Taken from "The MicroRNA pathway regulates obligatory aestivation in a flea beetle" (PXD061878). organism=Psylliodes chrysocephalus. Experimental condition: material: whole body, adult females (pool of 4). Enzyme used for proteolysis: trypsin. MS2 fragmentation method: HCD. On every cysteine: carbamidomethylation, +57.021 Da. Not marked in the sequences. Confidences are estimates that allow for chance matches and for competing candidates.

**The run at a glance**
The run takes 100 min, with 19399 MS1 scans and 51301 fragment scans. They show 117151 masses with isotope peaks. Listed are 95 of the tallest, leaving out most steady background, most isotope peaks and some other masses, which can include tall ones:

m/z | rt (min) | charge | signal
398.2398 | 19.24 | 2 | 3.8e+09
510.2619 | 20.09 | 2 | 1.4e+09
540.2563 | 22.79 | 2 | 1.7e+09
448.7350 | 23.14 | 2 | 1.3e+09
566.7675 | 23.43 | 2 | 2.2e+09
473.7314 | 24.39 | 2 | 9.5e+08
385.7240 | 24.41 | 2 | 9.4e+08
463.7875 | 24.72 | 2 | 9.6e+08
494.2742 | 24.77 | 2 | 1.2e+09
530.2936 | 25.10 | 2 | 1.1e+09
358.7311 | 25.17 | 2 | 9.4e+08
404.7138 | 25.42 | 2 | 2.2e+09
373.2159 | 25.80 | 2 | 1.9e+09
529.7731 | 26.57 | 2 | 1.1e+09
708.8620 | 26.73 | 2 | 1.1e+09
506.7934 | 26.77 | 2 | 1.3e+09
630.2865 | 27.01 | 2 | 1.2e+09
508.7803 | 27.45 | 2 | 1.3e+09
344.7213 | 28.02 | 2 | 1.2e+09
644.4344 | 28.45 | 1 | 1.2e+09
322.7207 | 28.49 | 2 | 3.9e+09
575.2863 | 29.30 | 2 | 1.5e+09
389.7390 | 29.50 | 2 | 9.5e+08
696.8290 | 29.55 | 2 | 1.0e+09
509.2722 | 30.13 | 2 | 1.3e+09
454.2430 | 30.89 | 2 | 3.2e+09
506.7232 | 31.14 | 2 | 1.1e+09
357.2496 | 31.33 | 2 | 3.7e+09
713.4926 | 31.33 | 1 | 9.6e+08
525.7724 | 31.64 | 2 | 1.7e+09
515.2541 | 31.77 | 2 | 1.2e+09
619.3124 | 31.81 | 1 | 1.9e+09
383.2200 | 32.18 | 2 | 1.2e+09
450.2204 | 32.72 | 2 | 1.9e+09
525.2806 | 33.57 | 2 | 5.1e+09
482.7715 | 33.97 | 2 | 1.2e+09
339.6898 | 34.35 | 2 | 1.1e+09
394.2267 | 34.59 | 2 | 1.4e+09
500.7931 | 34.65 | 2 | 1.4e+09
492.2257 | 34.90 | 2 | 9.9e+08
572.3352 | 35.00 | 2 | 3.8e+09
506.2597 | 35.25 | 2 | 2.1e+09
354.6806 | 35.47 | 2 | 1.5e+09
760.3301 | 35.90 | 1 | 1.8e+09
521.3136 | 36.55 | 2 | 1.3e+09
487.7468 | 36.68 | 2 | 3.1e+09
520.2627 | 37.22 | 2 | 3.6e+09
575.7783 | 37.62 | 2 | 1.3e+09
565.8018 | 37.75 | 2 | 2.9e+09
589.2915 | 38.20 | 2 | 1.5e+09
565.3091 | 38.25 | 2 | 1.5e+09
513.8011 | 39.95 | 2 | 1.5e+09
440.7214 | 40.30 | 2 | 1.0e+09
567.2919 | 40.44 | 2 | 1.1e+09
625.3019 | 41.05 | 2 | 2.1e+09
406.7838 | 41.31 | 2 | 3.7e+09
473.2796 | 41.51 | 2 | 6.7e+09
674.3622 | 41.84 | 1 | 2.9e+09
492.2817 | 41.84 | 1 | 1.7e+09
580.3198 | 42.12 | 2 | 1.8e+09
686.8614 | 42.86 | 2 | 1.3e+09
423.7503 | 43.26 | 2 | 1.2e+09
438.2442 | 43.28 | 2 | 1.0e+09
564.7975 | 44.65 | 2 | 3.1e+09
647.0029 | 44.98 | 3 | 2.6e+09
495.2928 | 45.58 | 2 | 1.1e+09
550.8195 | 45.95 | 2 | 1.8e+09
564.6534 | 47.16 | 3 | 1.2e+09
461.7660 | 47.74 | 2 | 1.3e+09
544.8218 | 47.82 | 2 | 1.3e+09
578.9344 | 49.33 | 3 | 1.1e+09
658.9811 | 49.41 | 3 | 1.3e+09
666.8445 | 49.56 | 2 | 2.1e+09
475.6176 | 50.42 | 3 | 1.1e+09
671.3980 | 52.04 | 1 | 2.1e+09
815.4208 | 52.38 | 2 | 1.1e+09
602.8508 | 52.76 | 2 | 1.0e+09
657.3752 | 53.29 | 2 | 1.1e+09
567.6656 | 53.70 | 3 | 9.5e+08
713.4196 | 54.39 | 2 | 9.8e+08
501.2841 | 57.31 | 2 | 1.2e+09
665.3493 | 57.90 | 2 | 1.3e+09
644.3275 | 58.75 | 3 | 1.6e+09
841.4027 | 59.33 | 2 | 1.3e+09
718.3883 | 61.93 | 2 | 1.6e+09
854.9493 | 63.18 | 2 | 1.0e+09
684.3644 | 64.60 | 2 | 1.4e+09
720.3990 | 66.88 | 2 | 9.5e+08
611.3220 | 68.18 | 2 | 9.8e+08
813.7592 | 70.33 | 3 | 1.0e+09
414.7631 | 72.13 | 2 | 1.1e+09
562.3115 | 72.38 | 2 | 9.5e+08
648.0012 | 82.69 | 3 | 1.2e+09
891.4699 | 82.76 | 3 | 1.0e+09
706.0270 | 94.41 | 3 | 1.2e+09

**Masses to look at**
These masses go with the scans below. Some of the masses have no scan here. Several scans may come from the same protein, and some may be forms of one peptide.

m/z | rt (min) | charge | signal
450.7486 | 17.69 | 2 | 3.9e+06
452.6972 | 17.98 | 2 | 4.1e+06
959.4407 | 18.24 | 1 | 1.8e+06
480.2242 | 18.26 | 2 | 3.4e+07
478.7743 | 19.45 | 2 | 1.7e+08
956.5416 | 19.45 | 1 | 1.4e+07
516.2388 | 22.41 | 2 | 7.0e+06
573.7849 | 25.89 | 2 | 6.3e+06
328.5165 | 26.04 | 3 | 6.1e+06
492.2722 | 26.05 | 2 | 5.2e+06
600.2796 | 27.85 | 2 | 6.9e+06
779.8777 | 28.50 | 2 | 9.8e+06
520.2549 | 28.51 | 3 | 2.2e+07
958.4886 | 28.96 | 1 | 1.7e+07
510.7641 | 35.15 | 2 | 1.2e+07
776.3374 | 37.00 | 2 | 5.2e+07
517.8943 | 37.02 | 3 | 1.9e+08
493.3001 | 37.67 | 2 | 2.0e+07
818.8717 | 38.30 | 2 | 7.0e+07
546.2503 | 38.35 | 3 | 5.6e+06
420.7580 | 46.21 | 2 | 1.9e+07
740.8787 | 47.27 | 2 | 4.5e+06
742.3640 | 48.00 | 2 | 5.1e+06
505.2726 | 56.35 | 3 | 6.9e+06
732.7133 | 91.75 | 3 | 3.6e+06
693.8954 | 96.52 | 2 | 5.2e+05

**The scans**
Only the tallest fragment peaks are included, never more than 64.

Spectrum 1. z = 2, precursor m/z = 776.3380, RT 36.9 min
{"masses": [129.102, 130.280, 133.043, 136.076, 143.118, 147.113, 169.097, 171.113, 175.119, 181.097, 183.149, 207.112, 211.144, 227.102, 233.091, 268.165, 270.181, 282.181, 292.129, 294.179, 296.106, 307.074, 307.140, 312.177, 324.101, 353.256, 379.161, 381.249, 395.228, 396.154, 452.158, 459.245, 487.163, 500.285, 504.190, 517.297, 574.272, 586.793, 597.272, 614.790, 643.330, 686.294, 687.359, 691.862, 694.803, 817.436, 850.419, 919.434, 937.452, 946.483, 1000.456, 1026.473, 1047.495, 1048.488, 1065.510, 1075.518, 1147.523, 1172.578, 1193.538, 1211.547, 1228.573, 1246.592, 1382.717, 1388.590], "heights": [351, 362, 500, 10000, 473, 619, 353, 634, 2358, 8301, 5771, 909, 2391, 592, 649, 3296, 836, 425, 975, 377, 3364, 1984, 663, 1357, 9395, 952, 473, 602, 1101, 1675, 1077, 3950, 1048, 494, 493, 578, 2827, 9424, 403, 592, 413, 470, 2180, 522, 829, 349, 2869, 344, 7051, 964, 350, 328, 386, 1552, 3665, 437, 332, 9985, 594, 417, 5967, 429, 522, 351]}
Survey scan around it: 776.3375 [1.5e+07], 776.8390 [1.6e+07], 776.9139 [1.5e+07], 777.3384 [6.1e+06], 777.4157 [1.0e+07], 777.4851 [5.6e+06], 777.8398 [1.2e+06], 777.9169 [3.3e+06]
Shortlist:
1) YCYQSYIDFHR, 0.99
Fragment matches:
175.12 → y(1)
312.18 → y(2)
459.25 → y(3)
574.27 → y(4)
687.36 → y(5)
850.42 → y(6)
937.45 → y(7)
1065.51 → y(8)
1228.57 → y(9)
614.79 → y(9)^2
694.80 → y(10)^2
324.10 → b(2)
487.16 → b(3)
919.43 → y(7)-H2O
1047.50 → y(8)-H2O
1048.49 → y(8)-NH3
1211.55 → y(9)-NH3
686.29 → y(10)-NH3^2
296.11 → a(2)
292.13 → internal YQ
379.16 → internal YQS
452.16 → internal CYQ
133.04 → immonium C(cam)
136.08 → immonium Y

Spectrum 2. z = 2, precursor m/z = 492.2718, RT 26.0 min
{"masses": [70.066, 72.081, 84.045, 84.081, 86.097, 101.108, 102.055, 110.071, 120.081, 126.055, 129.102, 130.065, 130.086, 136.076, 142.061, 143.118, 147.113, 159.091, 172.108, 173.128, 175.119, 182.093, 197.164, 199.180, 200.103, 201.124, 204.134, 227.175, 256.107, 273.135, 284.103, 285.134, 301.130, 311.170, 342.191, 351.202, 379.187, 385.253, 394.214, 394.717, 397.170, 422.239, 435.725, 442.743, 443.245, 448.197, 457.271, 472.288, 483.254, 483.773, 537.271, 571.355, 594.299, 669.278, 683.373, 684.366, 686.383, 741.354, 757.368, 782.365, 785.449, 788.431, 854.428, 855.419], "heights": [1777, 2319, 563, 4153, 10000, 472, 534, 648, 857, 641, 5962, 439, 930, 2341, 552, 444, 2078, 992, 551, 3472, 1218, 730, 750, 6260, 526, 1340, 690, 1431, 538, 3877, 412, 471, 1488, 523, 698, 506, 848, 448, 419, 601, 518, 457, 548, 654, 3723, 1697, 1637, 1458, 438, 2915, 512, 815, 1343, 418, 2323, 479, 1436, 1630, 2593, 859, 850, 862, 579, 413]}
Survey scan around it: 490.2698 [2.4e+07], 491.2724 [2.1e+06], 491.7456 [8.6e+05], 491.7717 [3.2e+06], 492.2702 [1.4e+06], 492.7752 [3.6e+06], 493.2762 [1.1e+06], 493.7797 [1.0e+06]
Shortlist:
1) LIYHFYK, 0.95
Fragment matches:
147.11 → y(1)
594.30 → y(4)
757.37 → y(5)
379.19 → y(5)^2
435.73 → y(6)^2
227.18 → b(2)
129.10 → y(1)-H2O
130.09 → y(1)-NH3
199.18 → a(2)
448.20 → internal YHF
84.08 → immonium K-NH3
86.10 → immonium L/I
101.11 → immonium K
110.07 → immonium H
120.08 → immonium F
136.08 → immonium Y

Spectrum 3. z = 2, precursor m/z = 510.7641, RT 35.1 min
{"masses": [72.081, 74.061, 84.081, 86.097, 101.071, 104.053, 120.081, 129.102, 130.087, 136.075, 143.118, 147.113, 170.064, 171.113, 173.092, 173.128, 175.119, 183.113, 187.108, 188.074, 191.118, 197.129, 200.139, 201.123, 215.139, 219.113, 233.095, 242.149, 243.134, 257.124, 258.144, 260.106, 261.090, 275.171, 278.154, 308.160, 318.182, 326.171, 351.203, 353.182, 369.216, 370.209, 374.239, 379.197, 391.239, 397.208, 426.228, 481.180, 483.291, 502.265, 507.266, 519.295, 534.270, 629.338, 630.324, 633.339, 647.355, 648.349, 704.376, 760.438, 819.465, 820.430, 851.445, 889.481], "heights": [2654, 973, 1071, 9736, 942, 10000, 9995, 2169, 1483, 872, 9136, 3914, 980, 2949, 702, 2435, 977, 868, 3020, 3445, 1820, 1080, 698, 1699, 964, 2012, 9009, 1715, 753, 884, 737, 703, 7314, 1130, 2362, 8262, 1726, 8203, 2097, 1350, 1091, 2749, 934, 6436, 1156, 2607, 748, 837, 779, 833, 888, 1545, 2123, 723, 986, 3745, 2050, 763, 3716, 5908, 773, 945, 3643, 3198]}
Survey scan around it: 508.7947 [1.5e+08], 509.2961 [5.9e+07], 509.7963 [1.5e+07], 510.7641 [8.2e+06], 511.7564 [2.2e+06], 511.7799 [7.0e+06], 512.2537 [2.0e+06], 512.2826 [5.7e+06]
Shortlist:
1) MELQQIMK, 0.99
Fragment matches:
147.11 → y(1)
278.15 → y(2)
391.24 → y(3)
519.30 → y(4)
647.36 → y(5)
760.44 → y(6)
889.48 → y(7)
261.09 → b(2)
129.10 → y(1)-H2O
130.09 → y(1)-NH3
502.27 → y(4)-NH3
630.32 → y(5)-NH3
233.10 → a(2)
370.21 → internal LQQ
483.29 → internal LQQI
84.08 → immonium K-NH3
86.10 → immonium L/I
101.07 → immonium Q
104.05 → immonium M

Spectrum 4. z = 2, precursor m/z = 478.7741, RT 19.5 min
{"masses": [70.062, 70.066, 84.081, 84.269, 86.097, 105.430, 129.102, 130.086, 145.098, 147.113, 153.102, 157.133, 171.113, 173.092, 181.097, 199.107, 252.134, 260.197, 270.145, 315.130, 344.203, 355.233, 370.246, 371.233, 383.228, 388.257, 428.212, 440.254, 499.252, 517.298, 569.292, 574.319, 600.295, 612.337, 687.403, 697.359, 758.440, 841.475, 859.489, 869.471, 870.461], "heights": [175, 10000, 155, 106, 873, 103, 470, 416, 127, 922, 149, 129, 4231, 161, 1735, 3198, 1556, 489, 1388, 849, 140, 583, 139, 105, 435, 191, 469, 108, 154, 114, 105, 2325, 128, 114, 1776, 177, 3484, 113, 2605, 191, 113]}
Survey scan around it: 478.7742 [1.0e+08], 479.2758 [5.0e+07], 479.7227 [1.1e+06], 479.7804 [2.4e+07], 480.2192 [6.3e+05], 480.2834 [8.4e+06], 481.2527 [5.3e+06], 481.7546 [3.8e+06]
Shortlist:
1) PTAIGEQIK, 0.99
Fragment matches:
147.11 → y(1)
260.20 → y(2)
388.26 → y(3)
517.30 → y(4)
574.32 → y(5)
687.40 → y(6)
344.20 → y(6)^2
758.44 → y(7)
859.49 → y(8)
199.11 → b(2)
270.15 → b(3)
383.23 → b(4)
440.25 → b(5)
569.29 → b(6)
129.10 → y(1)-H2O
130.09 → y(1)-NH3
370.25 → y(3)-H2O
841.48 → y(8)-H2O
181.10 → b(2)-H2O
252.13 → b(3)-H2O
171.11 → a(2)
355.23 → a(4)
145.10 → internal TA-CO
173.09 → internal TA
315.13 → internal GEQ
428.21 → internal IGEQ
70.07 → immonium P
84.08 → immonium K-NH3
86.10 → immonium L/I

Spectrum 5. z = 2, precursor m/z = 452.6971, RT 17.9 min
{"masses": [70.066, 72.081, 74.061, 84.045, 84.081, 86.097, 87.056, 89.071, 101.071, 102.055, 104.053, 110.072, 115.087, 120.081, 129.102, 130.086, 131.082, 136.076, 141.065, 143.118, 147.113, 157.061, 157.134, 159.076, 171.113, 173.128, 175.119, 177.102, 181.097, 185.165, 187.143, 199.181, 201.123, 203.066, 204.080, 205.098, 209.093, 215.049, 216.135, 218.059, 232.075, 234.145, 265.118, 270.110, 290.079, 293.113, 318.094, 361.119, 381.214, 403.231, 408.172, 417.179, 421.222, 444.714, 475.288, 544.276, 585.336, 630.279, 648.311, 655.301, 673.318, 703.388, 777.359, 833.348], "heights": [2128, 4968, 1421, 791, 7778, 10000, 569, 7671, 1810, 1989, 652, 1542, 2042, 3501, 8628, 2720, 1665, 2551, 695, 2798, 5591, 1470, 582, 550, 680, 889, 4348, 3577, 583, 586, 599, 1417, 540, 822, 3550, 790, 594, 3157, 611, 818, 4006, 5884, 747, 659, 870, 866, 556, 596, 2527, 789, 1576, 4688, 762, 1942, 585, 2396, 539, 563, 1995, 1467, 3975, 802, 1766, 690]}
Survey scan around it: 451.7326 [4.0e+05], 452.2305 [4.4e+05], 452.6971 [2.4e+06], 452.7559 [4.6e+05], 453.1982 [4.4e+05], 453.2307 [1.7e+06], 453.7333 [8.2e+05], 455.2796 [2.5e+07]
Shortlist:
1) ACEYFSK, 0.99
Fragment matches:
147.11 → y(1)
234.15 → y(2)
381.21 → y(3)
544.28 → y(4)
673.32 → y(5)
833.35 → y(6)
417.18 → y(6)^2
232.08 → b(2)
361.12 → b(3)
129.10 → y(1)-H2O
130.09 → y(1)-NH3
216.14 → y(2)-H2O
408.17 → y(6)-H2O^2
204.08 → a(2)
84.05 → immonium E-H2O
84.08 → immonium K-NH3
102.06 → immonium E
120.08 → immonium F
136.08 → immonium Y

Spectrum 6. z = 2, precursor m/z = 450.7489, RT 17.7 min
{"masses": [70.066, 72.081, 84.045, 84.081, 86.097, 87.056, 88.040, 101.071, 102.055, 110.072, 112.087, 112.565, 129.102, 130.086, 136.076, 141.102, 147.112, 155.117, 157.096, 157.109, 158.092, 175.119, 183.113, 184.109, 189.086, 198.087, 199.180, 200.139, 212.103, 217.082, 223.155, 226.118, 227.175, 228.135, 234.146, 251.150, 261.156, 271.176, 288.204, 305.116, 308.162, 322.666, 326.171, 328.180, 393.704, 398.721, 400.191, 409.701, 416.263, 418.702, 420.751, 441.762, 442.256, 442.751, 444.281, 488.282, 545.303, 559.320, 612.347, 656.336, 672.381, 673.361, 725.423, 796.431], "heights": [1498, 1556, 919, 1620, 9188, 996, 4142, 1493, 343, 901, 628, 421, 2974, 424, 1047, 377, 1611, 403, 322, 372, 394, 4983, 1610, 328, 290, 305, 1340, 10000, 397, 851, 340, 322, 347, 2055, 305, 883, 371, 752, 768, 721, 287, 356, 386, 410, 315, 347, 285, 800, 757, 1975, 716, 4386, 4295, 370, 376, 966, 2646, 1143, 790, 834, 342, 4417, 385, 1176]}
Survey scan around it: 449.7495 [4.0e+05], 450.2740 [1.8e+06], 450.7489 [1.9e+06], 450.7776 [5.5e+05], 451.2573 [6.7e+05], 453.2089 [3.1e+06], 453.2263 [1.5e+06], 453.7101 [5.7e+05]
Shortlist:
1) NLQEQIR, 0.98
Fragment matches:
175.12 → y(1)
288.20 → y(2)
416.26 → y(3)
545.30 → y(4)
673.36 → y(5)
228.14 → b(2)
157.11 → y(1)-H2O
158.09 → y(1)-NH3
271.18 → y(2)-NH3
656.34 → y(5)-NH3
328.18 → y(5)-H2O^2
87.06 → a(1)
200.14 → a(2)
84.05 → immonium E-H2O
86.10 → immonium L/I
101.07 → immonium Q
102.06 → immonium E
112.09 → immonium R-NH3

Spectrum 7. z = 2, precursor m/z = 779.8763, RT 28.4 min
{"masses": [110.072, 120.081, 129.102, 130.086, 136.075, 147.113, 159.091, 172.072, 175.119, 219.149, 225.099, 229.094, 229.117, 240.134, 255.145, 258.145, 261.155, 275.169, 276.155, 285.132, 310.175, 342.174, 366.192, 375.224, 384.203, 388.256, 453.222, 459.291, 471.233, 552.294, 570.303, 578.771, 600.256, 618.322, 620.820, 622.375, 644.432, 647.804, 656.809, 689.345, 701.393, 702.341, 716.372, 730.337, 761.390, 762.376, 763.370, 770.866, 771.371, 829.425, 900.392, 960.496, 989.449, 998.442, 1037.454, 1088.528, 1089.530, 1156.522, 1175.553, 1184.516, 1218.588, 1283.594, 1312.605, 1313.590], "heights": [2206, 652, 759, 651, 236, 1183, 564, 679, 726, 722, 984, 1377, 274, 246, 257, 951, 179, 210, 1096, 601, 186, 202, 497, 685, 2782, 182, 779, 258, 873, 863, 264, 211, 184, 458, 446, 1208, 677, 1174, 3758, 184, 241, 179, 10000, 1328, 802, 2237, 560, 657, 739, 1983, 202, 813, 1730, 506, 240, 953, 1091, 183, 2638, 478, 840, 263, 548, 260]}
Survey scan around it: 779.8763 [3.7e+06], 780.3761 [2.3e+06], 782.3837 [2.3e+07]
Shortlist:
1) VFHSVCPNGWVEK, 0.99
Fragment matches:
147.11 → y(1)
276.16 → y(2)
375.22 → y(3)
618.32 → y(5)
829.43 → y(7)
989.45 → y(8)
1088.53 → y(9)
1175.55 → y(10)
1312.61 → y(11)
656.81 → y(11)^2
384.20 → b(3)
471.23 → b(4)
570.30 → b(5)
730.34 → b(6)
998.44 → b(9)
1184.52 → b(10)
1283.59 → b(11)
129.10 → y(1)-H2O
130.09 → y(1)-NH3
258.15 → y(2)-H2O
647.80 → y(11)-H2O^2
366.19 → b(3)-H2O
453.22 → b(4)-H2O
552.29 → b(5)-H2O
219.15 → a(2)
702.34 → a(6)
770.87 → precursor-H2O^2
771.37 → precursor-NH3^2
225.10 → internal HS
229.12 → internal VE
285.13 → internal FH
110.07 → immonium H
120.08 → immonium F
159.09 → immonium W
Probably co-isolated: NGGLEEMQNQALQK/2 at m/z 780.38, with b(2) 172.07, b(3) 229.09, y(2) 275.17, b(4) 342.17, y(3) 388.26, y(4) 459.29, y(6) 701.39, y(8) 960.50, y(9) 1089.53

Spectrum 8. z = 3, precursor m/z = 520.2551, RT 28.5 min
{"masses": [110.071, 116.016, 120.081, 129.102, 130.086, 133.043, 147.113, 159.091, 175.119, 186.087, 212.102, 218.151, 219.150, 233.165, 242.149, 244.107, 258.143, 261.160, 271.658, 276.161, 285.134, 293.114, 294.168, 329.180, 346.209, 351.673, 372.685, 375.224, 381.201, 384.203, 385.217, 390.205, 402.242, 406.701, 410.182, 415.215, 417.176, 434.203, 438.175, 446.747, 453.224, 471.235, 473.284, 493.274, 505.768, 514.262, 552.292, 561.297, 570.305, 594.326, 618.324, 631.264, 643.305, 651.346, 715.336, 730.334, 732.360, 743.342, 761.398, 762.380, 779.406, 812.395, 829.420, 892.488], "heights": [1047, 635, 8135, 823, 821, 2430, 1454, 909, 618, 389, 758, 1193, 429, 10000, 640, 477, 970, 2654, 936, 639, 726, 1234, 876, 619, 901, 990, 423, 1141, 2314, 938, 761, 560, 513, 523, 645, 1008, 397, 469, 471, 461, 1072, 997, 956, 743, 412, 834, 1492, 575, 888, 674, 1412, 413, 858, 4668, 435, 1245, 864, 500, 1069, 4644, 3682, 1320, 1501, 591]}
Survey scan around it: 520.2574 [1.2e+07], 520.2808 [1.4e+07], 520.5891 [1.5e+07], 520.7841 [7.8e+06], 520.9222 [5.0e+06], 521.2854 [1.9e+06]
The same neutral mass as scan 7, in a different charge state and at about the same time. Shared peaks include that scan's b(3), b(4), b(5), b(6), y(1), y(3), y(5) and y(7).
Shortlist:
1) VFHSVCPNGWVEK, 0.99
Fragment matches:
147.11 → y(1)
375.22 → y(3)
561.30 → y(4)
618.32 → y(5)
829.42 → y(7)
415.22 → y(7)^2
384.20 → b(3)
471.24 → b(4)
570.31 → b(5)
730.33 → b(6)
129.10 → y(1)-H2O
130.09 → y(1)-NH3
258.14 → y(2)-H2O
715.34 → y(6)-NH3
812.40 → y(7)-NH3
406.70 → y(7)-NH3^2
453.22 → b(4)-H2O
552.29 → b(5)-H2O
219.15 → a(2)
110.07 → immonium H
120.08 → immonium F
133.04 → immonium C(cam)
159.09 → immonium W
Probably co-isolated: FLQGTFQAK/2 at m/z 520.28, with y(2) 218.15, b(2) 261.16, y(3) 346.21, y(4) 493.27, y(5) 594.33, y(6) 651.35, y(7) 779.41, y(8) 892.49

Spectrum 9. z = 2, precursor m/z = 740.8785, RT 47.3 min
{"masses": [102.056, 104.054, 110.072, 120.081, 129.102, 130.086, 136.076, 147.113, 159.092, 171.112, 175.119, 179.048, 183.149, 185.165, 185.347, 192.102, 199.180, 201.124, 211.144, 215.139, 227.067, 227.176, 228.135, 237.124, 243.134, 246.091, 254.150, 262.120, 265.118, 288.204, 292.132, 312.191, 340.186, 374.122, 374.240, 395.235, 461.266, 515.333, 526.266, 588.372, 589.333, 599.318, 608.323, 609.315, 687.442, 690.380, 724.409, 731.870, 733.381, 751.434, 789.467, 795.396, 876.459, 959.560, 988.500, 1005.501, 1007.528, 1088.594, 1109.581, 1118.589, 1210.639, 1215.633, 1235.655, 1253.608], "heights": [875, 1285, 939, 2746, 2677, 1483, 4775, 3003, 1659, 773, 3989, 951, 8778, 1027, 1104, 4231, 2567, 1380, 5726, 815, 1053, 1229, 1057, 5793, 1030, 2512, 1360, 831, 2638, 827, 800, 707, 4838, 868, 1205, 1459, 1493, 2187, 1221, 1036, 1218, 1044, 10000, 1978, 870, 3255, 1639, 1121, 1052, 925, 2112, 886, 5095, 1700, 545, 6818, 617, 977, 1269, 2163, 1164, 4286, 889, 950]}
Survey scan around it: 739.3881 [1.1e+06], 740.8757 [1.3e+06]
Shortlist:
1) MNFENGTVTLGGIK, 0.90
Fragment matches:
147.11 → y(1)
374.24 → y(4)
588.37 → y(6)
687.44 → y(7)
959.56 → y(10)
1088.59 → y(11)
1235.66 → y(12)
246.09 → b(2)
129.10 → y(1)-H2O
130.09 → y(1)-NH3
731.87 → precursor-H2O^2
102.06 → immonium E
104.05 → immonium M
120.08 → immonium F
Probably co-isolated: YTPLEWTQSNLK/2 at m/z 740.38, with b(2) 265.12, y(5) 589.33, y(6) 690.38, y(7) 876.46, y(8) 1005.50, y(9) 1118.59, y(10) 1215.63

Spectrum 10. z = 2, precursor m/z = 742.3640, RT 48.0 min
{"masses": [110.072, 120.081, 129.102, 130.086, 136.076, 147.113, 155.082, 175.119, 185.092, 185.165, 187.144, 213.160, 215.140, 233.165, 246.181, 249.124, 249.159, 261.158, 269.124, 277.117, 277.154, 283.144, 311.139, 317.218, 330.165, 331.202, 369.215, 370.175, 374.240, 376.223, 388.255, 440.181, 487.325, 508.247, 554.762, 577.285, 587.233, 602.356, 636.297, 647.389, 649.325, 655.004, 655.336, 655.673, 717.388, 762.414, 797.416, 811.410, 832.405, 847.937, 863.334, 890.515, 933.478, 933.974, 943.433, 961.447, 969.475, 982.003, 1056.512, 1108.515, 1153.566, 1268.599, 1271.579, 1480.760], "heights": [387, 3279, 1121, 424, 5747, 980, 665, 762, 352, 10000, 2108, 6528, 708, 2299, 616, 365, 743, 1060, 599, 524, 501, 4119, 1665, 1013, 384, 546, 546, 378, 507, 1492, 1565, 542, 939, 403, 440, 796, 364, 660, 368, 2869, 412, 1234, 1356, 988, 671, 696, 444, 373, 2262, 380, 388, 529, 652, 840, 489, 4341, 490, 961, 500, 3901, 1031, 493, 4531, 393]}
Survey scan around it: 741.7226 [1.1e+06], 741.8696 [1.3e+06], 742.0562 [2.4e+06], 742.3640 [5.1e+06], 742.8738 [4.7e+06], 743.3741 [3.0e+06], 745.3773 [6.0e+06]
Shortlist:
1) VIYFEDDDVAAVK, 0.90
Fragment matches:
147.11 → y(1)
246.18 → y(2)
317.22 → y(3)
388.26 → y(4)
487.33 → y(5)
602.36 → y(6)
832.41 → y(8)
961.45 → y(9)
1108.52 → y(10)
554.76 → y(10)^2
1271.58 → y(11)
636.30 → y(11)^2
213.16 → b(2)
376.22 → b(3)
129.10 → y(1)-H2O
130.09 → y(1)-NH3
943.43 → y(9)-H2O
185.17 → a(2)
249.12 → internal FE-CO
249.16 → internal IY-CO
277.12 → internal FE
277.15 → internal IY
283.14 → internal YF-CO
311.14 → internal YF
440.18 → internal YFE
120.08 → immonium F
136.08 → immonium Y

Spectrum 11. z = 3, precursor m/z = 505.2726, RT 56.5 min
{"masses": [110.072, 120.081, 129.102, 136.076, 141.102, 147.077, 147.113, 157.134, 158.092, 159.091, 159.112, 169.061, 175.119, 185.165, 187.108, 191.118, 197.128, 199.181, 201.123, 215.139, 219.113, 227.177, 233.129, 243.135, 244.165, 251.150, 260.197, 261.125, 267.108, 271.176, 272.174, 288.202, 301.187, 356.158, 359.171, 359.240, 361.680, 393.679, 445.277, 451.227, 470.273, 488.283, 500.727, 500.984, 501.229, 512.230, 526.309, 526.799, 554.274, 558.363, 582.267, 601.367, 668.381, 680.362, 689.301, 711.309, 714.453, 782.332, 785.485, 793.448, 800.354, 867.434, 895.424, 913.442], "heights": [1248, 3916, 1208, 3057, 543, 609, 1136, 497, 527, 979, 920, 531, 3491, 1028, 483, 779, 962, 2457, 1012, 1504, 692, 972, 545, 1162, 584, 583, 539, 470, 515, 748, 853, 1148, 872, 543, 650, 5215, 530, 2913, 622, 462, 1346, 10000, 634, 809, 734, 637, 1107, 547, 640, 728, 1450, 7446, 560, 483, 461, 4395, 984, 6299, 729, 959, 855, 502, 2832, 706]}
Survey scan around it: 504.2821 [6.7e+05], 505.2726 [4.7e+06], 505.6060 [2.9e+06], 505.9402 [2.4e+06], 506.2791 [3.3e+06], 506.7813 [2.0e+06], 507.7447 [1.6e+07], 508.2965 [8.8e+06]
Shortlist:
1) ENEKNGQLNVLQK, 0.30
Fragment matches:
147.11 → y(1)
244.17 → y(4)^2
601.37 → y(5)
301.19 → y(5)^2
714.45 → y(6)
501.23 → b(4)
800.35 → b(7)
913.44 → b(8)
129.10 → y(1)-H2O
895.42 → b(8)-H2O

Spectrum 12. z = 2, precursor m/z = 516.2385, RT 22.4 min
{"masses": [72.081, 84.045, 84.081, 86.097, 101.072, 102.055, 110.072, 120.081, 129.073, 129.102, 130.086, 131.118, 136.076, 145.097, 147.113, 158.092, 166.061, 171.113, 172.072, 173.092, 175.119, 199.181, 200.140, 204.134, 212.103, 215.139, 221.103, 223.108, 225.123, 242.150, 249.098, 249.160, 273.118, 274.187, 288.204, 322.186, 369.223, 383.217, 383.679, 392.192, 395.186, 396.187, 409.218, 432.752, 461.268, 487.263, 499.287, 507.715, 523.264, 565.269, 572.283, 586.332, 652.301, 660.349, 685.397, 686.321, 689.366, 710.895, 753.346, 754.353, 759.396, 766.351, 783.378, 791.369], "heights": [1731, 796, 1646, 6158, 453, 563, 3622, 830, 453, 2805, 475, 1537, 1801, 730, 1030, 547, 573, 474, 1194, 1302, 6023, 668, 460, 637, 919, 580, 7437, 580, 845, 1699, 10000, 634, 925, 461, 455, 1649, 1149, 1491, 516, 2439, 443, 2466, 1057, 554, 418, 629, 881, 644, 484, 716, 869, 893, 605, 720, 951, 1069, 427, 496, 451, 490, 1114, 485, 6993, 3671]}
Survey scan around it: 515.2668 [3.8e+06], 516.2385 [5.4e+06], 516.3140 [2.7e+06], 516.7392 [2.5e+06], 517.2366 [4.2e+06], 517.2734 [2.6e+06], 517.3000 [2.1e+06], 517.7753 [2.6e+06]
Shortlist:
1) [Gln->pyro-Glu]-QHPNYSFR, 0.99
Fragment matches:
175.12 → y(1)
322.19 → y(2)
409.22 → y(3)
572.28 → y(4)
686.32 → y(5)
783.38 → y(6)
392.19 → y(6)^2
249.10 → b(2)
158.09 → y(1)-NH3
766.35 → y(6)-NH3
383.68 → y(6)-NH3^2
84.05 → a(1)
221.10 → a(2)
212.10 → internal PN
101.07 → immonium Q
110.07 → immonium H
120.08 → immonium F
136.08 → immonium Y

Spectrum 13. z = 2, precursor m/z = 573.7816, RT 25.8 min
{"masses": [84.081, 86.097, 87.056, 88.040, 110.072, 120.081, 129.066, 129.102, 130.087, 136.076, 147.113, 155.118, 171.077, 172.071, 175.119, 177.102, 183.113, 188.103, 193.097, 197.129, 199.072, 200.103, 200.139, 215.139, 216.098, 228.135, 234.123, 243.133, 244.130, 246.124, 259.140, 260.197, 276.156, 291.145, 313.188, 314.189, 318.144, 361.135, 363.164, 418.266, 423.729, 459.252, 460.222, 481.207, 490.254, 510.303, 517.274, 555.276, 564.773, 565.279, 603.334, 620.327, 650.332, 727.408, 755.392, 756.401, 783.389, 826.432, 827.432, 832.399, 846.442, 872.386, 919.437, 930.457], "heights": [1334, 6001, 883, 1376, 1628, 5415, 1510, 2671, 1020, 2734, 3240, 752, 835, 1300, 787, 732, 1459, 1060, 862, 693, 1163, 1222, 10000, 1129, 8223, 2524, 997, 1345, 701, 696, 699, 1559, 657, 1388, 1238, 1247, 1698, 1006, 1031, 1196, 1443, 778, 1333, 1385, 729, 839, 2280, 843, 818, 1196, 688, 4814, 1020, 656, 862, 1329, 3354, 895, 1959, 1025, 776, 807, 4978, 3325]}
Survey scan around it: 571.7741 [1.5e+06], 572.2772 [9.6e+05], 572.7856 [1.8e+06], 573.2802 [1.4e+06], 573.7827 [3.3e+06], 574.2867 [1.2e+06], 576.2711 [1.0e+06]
Shortlist:
1) TNFYSDSAIK as its M+1 isotope, 0.85
Fragment matches:
147.11 → y(1)
260.20 → y(2)
418.27 → y(4)
620.33 → y(6)
783.39 → y(7)
930.46 → y(8)
216.10 → b(2)
363.16 → b(3)
129.10 → y(1)-H2O
130.09 → y(1)-NH3
199.07 → b(2)-NH3
188.10 → a(2)
361.14 → internal SDSA
84.08 → immonium K-NH3
86.10 → immonium L/I
87.06 → immonium N
88.04 → immonium D
120.08 → immonium F
136.08 → immonium Y
Probably co-isolated: NLSNDLDVEK/2 at m/z 573.79, with b(2) 228.14, y(2) 276.16, y(4) 490.25, y(5) 603.33, y(7) 832.40, y(8) 919.44

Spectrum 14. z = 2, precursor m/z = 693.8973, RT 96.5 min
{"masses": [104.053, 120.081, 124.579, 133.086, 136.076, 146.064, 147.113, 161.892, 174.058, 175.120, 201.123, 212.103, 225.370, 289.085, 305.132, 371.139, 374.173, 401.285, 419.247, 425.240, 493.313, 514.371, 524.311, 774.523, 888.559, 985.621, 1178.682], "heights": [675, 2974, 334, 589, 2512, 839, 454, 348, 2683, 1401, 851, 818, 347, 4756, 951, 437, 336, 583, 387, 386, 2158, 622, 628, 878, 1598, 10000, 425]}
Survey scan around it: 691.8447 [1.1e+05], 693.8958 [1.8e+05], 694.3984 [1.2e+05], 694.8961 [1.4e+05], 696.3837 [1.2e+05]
Shortlist:
1) [Acetyl]-MDLPNFLLLLR, 0.99
Fragment matches:
175.12 → y(1)
401.29 → y(3)
514.37 → y(4)
774.52 → y(6)
888.56 → y(7)
985.62 → y(8)
493.31 → y(8)^2
174.06 → b(1)
289.09 → b(2)
146.06 → a(1)
374.17 → a(3)
212.10 → internal PN
104.05 → immonium M
120.08 → immonium F

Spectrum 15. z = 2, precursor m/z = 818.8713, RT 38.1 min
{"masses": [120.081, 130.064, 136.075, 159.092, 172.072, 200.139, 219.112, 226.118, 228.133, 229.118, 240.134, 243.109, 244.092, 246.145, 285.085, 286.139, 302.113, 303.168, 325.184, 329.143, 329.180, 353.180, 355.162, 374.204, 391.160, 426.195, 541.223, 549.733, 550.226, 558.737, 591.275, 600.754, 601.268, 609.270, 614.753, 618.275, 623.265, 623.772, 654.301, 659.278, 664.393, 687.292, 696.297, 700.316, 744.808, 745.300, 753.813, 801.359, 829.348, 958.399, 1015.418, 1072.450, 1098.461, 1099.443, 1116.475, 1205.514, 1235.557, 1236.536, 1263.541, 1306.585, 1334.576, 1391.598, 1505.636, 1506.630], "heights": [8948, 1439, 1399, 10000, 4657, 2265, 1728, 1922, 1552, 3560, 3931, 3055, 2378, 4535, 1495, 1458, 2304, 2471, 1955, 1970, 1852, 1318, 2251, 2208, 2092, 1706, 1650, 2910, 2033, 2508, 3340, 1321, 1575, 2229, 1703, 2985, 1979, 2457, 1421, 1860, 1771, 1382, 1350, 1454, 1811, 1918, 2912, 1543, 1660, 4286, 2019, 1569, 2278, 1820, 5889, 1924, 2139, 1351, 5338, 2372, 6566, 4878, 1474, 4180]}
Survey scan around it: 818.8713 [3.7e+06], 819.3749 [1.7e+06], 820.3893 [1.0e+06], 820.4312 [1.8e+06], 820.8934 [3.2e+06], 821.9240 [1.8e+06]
Shortlist:
1) WDNQREEGTFAGNI, 0.99
Fragment matches:
246.15 → y(2)
303.17 → y(3)
374.20 → y(4)
302.11 → b(2)
700.32 → b(5)
829.35 → b(6)
958.40 → b(7)
1015.42 → b(8)
1116.48 → b(9)
558.74 → b(9)^2
1263.54 → b(10)
1334.58 → b(11)
1391.60 → b(12)
696.30 → b(12)^2
1505.64 → b(13)
228.13 → y(2)-H2O
229.12 → y(2)-NH3
286.14 → y(3)-NH3
1098.46 → b(9)-H2O
1099.44 → b(9)-NH3
549.73 → b(9)-H2O^2
550.23 → b(9)-NH3^2
623.27 → b(10)-H2O^2
659.28 → b(11)-NH3^2
687.29 → b(12)-H2O^2
744.81 → b(13)-NH3^2
801.36 → a(6)
1306.59 → a(11)
172.07 → internal GN
219.11 → internal FA
243.11 → internal NQ
120.08 → immonium F
159.09 → immonium W
623.77 → b(10)-H2O^2 iso1

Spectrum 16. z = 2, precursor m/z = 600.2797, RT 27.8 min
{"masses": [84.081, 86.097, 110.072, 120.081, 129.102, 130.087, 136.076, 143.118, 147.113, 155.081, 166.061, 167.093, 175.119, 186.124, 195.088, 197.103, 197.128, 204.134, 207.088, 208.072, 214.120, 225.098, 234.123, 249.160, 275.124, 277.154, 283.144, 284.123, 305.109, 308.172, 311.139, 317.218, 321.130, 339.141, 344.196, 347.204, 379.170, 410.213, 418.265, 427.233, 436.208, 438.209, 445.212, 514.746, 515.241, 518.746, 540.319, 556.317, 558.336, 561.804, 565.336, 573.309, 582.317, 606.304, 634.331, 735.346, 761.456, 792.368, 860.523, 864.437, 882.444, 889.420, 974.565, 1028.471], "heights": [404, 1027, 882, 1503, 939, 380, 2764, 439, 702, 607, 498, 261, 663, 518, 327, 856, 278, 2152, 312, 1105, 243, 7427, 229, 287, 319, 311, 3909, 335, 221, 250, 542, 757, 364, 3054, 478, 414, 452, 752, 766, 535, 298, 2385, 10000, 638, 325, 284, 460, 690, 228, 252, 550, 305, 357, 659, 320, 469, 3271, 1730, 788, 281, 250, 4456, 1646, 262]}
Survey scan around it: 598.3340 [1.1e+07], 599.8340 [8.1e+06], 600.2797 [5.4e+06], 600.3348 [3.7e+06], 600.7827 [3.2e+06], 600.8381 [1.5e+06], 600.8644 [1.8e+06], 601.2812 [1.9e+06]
Shortlist:
1) YFPGECVATR, 0.99
Fragment matches:
175.12 → y(1)
347.20 → y(3)
606.30 → y(5)
735.35 → y(6)
792.37 → y(7)
889.42 → y(8)
445.21 → y(8)^2
518.75 → y(9)^2
311.14 → b(2)
436.21 → y(8)-H2O^2
283.14 → a(2)
155.08 → internal PG
284.12 → internal PGE
120.08 → immonium F
136.08 → immonium Y
Probably co-isolated: SHNVPVFTIGK/2 at m/z 599.83, with y(1) 147.11, y(2) 204.13, b(2) 225.10, y(3) 317.22, b(3) 339.14, y(4) 418.27, b(4) 438.21, y(5) 565.34, b(6) 634.33, y(7) 761.46, y(8) 860.52, b(8) 882.44, y(9) 974.57

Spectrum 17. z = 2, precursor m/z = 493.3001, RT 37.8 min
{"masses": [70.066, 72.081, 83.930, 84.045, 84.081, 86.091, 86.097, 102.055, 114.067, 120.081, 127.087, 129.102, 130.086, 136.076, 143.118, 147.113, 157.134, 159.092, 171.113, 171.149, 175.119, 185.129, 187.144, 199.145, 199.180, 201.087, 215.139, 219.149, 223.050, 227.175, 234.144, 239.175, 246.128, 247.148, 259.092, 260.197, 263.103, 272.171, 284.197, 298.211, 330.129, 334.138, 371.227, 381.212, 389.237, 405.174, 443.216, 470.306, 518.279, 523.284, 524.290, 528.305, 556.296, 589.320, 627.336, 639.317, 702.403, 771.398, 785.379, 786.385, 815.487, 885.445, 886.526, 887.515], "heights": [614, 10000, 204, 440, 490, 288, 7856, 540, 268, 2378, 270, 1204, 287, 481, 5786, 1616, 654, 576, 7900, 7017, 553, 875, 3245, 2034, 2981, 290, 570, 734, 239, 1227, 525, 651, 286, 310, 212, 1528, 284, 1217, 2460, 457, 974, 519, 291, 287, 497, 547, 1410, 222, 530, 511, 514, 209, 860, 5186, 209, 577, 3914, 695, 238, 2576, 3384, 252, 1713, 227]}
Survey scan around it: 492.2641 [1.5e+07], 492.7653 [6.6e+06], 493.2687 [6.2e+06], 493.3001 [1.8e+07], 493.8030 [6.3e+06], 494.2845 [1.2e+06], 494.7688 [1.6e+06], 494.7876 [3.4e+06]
Shortlist:
1) VALLAEEIK, 0.99
Fragment matches:
147.11 → y(1)
260.20 → y(2)
389.24 → y(3)
518.28 → y(4)
589.32 → y(5)
702.40 → y(6)
815.49 → y(7)
886.53 → y(8)
171.11 → b(2)
284.20 → b(3)
129.10 → y(1)-H2O
130.09 → y(1)-NH3
371.23 → y(3)-H2O
143.12 → a(2)
157.13 → internal AL-CO
185.13 → internal AL
199.18 → internal LL-CO
201.09 → internal AE
227.18 → internal LL
259.09 → internal EE
298.21 → internal ALL
330.13 → internal AEE
443.22 → internal LAEE
72.08 → immonium V
84.05 → immonium E-H2O
84.08 → immonium K-NH3
86.10 → immonium L/I
102.06 → immonium E

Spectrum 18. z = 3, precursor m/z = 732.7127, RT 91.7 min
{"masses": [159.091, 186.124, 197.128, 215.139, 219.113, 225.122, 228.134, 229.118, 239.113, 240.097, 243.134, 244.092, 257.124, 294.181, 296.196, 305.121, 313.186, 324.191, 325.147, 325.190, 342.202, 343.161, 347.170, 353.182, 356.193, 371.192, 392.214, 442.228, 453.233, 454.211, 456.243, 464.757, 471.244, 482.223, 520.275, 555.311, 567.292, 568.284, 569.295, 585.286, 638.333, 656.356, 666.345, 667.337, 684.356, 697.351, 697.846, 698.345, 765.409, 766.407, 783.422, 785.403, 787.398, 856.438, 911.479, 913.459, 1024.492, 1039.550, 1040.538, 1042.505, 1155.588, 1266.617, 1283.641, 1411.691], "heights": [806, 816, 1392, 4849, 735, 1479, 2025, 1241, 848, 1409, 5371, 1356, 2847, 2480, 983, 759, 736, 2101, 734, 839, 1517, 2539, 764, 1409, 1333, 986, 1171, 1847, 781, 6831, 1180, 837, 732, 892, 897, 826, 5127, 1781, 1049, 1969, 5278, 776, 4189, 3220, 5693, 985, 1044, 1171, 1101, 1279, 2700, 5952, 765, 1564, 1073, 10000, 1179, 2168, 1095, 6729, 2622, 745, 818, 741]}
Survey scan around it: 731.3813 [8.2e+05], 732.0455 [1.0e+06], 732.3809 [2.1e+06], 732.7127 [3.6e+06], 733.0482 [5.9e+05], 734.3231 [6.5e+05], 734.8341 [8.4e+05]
Shortlist:
1) ELVENVVQQLEGAFALCFK as its M+2 isotope, 0.99
Fragment matches:
294.18 → y(2)
454.21 → y(3)
567.29 → y(4)
638.33 → y(5)
785.40 → y(6)
856.44 → y(7)
913.46 → y(8)
1042.51 → y(9)
1155.59 → y(10)
1283.64 → y(11)
1411.69 → y(12)
243.13 → b(2)
342.20 → b(3)
471.24 → b(4)
585.29 → b(5)
684.36 → b(6)
783.42 → b(7)
911.48 → b(8)
1039.55 → b(9)
1024.49 → y(9)-H2O
569.30 → y(10)-H2O^2
1266.62 → y(11)-NH3
697.35 → y(12)-H2O^2
697.85 → y(12)-NH3^2
225.12 → b(2)-H2O
324.19 → b(3)-H2O
453.23 → b(4)-H2O
666.35 → b(6)-H2O
667.34 → b(6)-NH3
765.41 → b(7)-H2O
215.14 → a(2)
656.36 → a(6)
219.11 → internal AF
228.13 → internal VQ
229.12 → internal VE
244.09 → internal EN
257.12 → internal QQ
313.19 → internal NVV
343.16 → internal VEN
347.17 → internal GAFA
353.18 → internal QLE-H2O
356.19 → internal VQQ
371.19 → internal QLE
442.23 → internal VENV
456.24 → internal LVEN
698.35 → y(12)-NH3^2 iso1
766.41 → b(7)-H2O iso1

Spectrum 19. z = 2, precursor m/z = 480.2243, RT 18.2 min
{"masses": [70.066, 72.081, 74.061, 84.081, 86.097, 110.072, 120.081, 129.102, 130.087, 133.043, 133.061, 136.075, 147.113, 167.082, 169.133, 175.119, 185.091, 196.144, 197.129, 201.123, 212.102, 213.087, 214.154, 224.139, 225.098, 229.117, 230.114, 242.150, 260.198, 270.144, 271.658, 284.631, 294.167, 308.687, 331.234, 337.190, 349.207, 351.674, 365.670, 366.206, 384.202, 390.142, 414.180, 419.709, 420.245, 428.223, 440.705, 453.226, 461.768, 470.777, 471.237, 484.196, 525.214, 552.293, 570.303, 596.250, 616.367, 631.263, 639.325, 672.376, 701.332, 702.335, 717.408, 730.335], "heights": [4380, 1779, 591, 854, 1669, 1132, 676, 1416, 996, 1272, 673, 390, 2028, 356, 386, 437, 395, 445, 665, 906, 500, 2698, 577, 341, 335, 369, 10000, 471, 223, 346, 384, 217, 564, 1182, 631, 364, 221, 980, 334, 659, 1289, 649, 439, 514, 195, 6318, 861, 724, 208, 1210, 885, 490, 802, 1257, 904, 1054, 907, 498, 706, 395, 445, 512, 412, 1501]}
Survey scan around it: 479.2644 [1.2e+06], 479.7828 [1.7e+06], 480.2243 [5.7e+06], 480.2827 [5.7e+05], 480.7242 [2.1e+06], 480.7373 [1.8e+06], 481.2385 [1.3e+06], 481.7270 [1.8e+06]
Against scan 7, the neutral mass is about 599.30 Da lighter. Recurring here: that scan's b(3), b(4), b(5) and b(6). Shifted by that mass: that scan's y(7) to 230.11 (y(2) here), y(8) to 390.14 (y(3) here).
Shortlist:
1) VFHSVCPN, 0.98
Fragment matches:
133.06 → y(1)
230.11 → y(2)
390.14 → y(3)
384.20 → b(3)
471.24 → b(4)
570.30 → b(5)
730.34 → b(6)
365.67 → b(6)^2
212.10 → y(2)-H2O
213.09 → y(2)-NH3
453.23 → b(4)-H2O
552.29 → b(5)-H2O
702.34 → a(6)
225.10 → internal HS
484.20 → internal HSVC
70.07 → immonium P
72.08 → immonium V
110.07 → immonium H
120.08 → immonium F
133.04 → immonium C(cam)

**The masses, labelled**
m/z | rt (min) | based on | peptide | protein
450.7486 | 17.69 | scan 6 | NLQEQIR | glutamine--fructose-6-phosphate transaminase (isomerizing) (A0A9P0CR96)
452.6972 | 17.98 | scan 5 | ACEYFSK | Cytochrome c oxidase subunit (A0A9P0G7T2)
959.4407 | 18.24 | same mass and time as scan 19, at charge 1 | VFHSVCPN | Cytochrome c oxidase subunit (A0A9P0G7T2)
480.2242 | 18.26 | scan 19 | VFHSVCPN | Cytochrome c oxidase subunit (A0A9P0G7T2)
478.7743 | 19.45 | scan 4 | PTAIGEQIK | Cytochrome c oxidase subunit (A0A9P0G7T2)
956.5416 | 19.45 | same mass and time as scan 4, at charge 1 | PTAIGEQIK | Cytochrome c oxidase subunit (A0A9P0G7T2)
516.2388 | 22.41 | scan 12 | [Gln->pyro-Glu]-QHPNYSFR | glutamine--fructose-6-phosphate transaminase (isomerizing) (A0A9P0CR96)
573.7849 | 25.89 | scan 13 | TNFYSDSAIK as its M+1 isotope | Vitellogenin domain-containing protein (A0A9P0G871)
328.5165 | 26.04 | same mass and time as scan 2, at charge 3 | LIYHFYK | glutamine--fructose-6-phosphate transaminase (isomerizing) (A0A9P0CR96)
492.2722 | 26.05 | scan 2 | LIYHFYK | glutamine--fructose-6-phosphate transaminase (isomerizing) (A0A9P0CR96)
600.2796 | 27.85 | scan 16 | YFPGECVATR | glutamine--fructose-6-phosphate transaminase (isomerizing) (A0A9P0CR96)
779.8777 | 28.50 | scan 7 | VFHSVCPNGWVEK | Cytochrome c oxidase subunit (A0A9P0G7T2)
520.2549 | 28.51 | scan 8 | VFHSVCPNGWVEK | Cytochrome c oxidase subunit (A0A9P0G7T2)
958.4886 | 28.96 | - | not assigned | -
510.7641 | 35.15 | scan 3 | MELQQIMK | glutamine--fructose-6-phosphate transaminase (isomerizing) (A0A9P0CR96)
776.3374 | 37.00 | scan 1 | YCYQSYIDFHR | Cytochrome c oxidase subunit (A0A9P0G7T2)
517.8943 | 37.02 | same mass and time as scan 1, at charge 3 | YCYQSYIDFHR | Cytochrome c oxidase subunit (A0A9P0G7T2)
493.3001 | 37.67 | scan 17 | VALLAEEIK | glutamine--fructose-6-phosphate transaminase (isomerizing) (A0A9P0CR96)
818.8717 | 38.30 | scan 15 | WDNQREEGTFAGNI | Cytochrome c oxidase subunit (A0A9P0G7T2)
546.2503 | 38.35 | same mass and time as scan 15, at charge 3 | WDNQREEGTFAGNI | Cytochrome c oxidase subunit (A0A9P0G7T2)
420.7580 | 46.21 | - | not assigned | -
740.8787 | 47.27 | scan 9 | MNFENGTVTLGGIK | glutamine--fructose-6-phosphate transaminase (isomerizing) (A0A9P0CR96)
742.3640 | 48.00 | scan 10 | VIYFEDDDVAAVK | glutamine--fructose-6-phosphate transaminase (isomerizing) (A0A9P0CR96)
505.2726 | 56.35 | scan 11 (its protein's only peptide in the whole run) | ENEKNGQLNVLQK (only a guess) | E3 SUMO-protein ligase NSE2 (A0A9P0D986), if the peptide is right (rests on one peptide)
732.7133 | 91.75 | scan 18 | ELVENVVQQLEGAFALCFK as its M+2 isotope | glutamine--fructose-6-phosphate transaminase (isomerizing) (A0A9P0CR96)
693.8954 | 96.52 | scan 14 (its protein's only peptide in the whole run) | [Acetyl]-MDLPNFLLLLR | RING-type domain-containing protein (A0A9P0CGG0) (rests on one peptide)

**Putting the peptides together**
- Scans 1, 4, 5, 7, 8, 15 and 19: 6 peptides of Cytochrome c oxidase subunit (PSYICH_LOCUS486, A0A9P0G7T2). These scans cover residues 2-10, 26-36 and 47-80 of its 80 residues.
- Scans 2, 3, 6, 9, 10, 12, 16, 17 and 18: 9 peptides of glutamine--fructose-6-phosphate transaminase (isomerizing) (PSYICH_LOCUS6960, A0A9P0CR96). These scans cover residues 57-65, 147-180, 183-192, 281-293, 319-326, 352-365 and 520-526 of its 689 residues.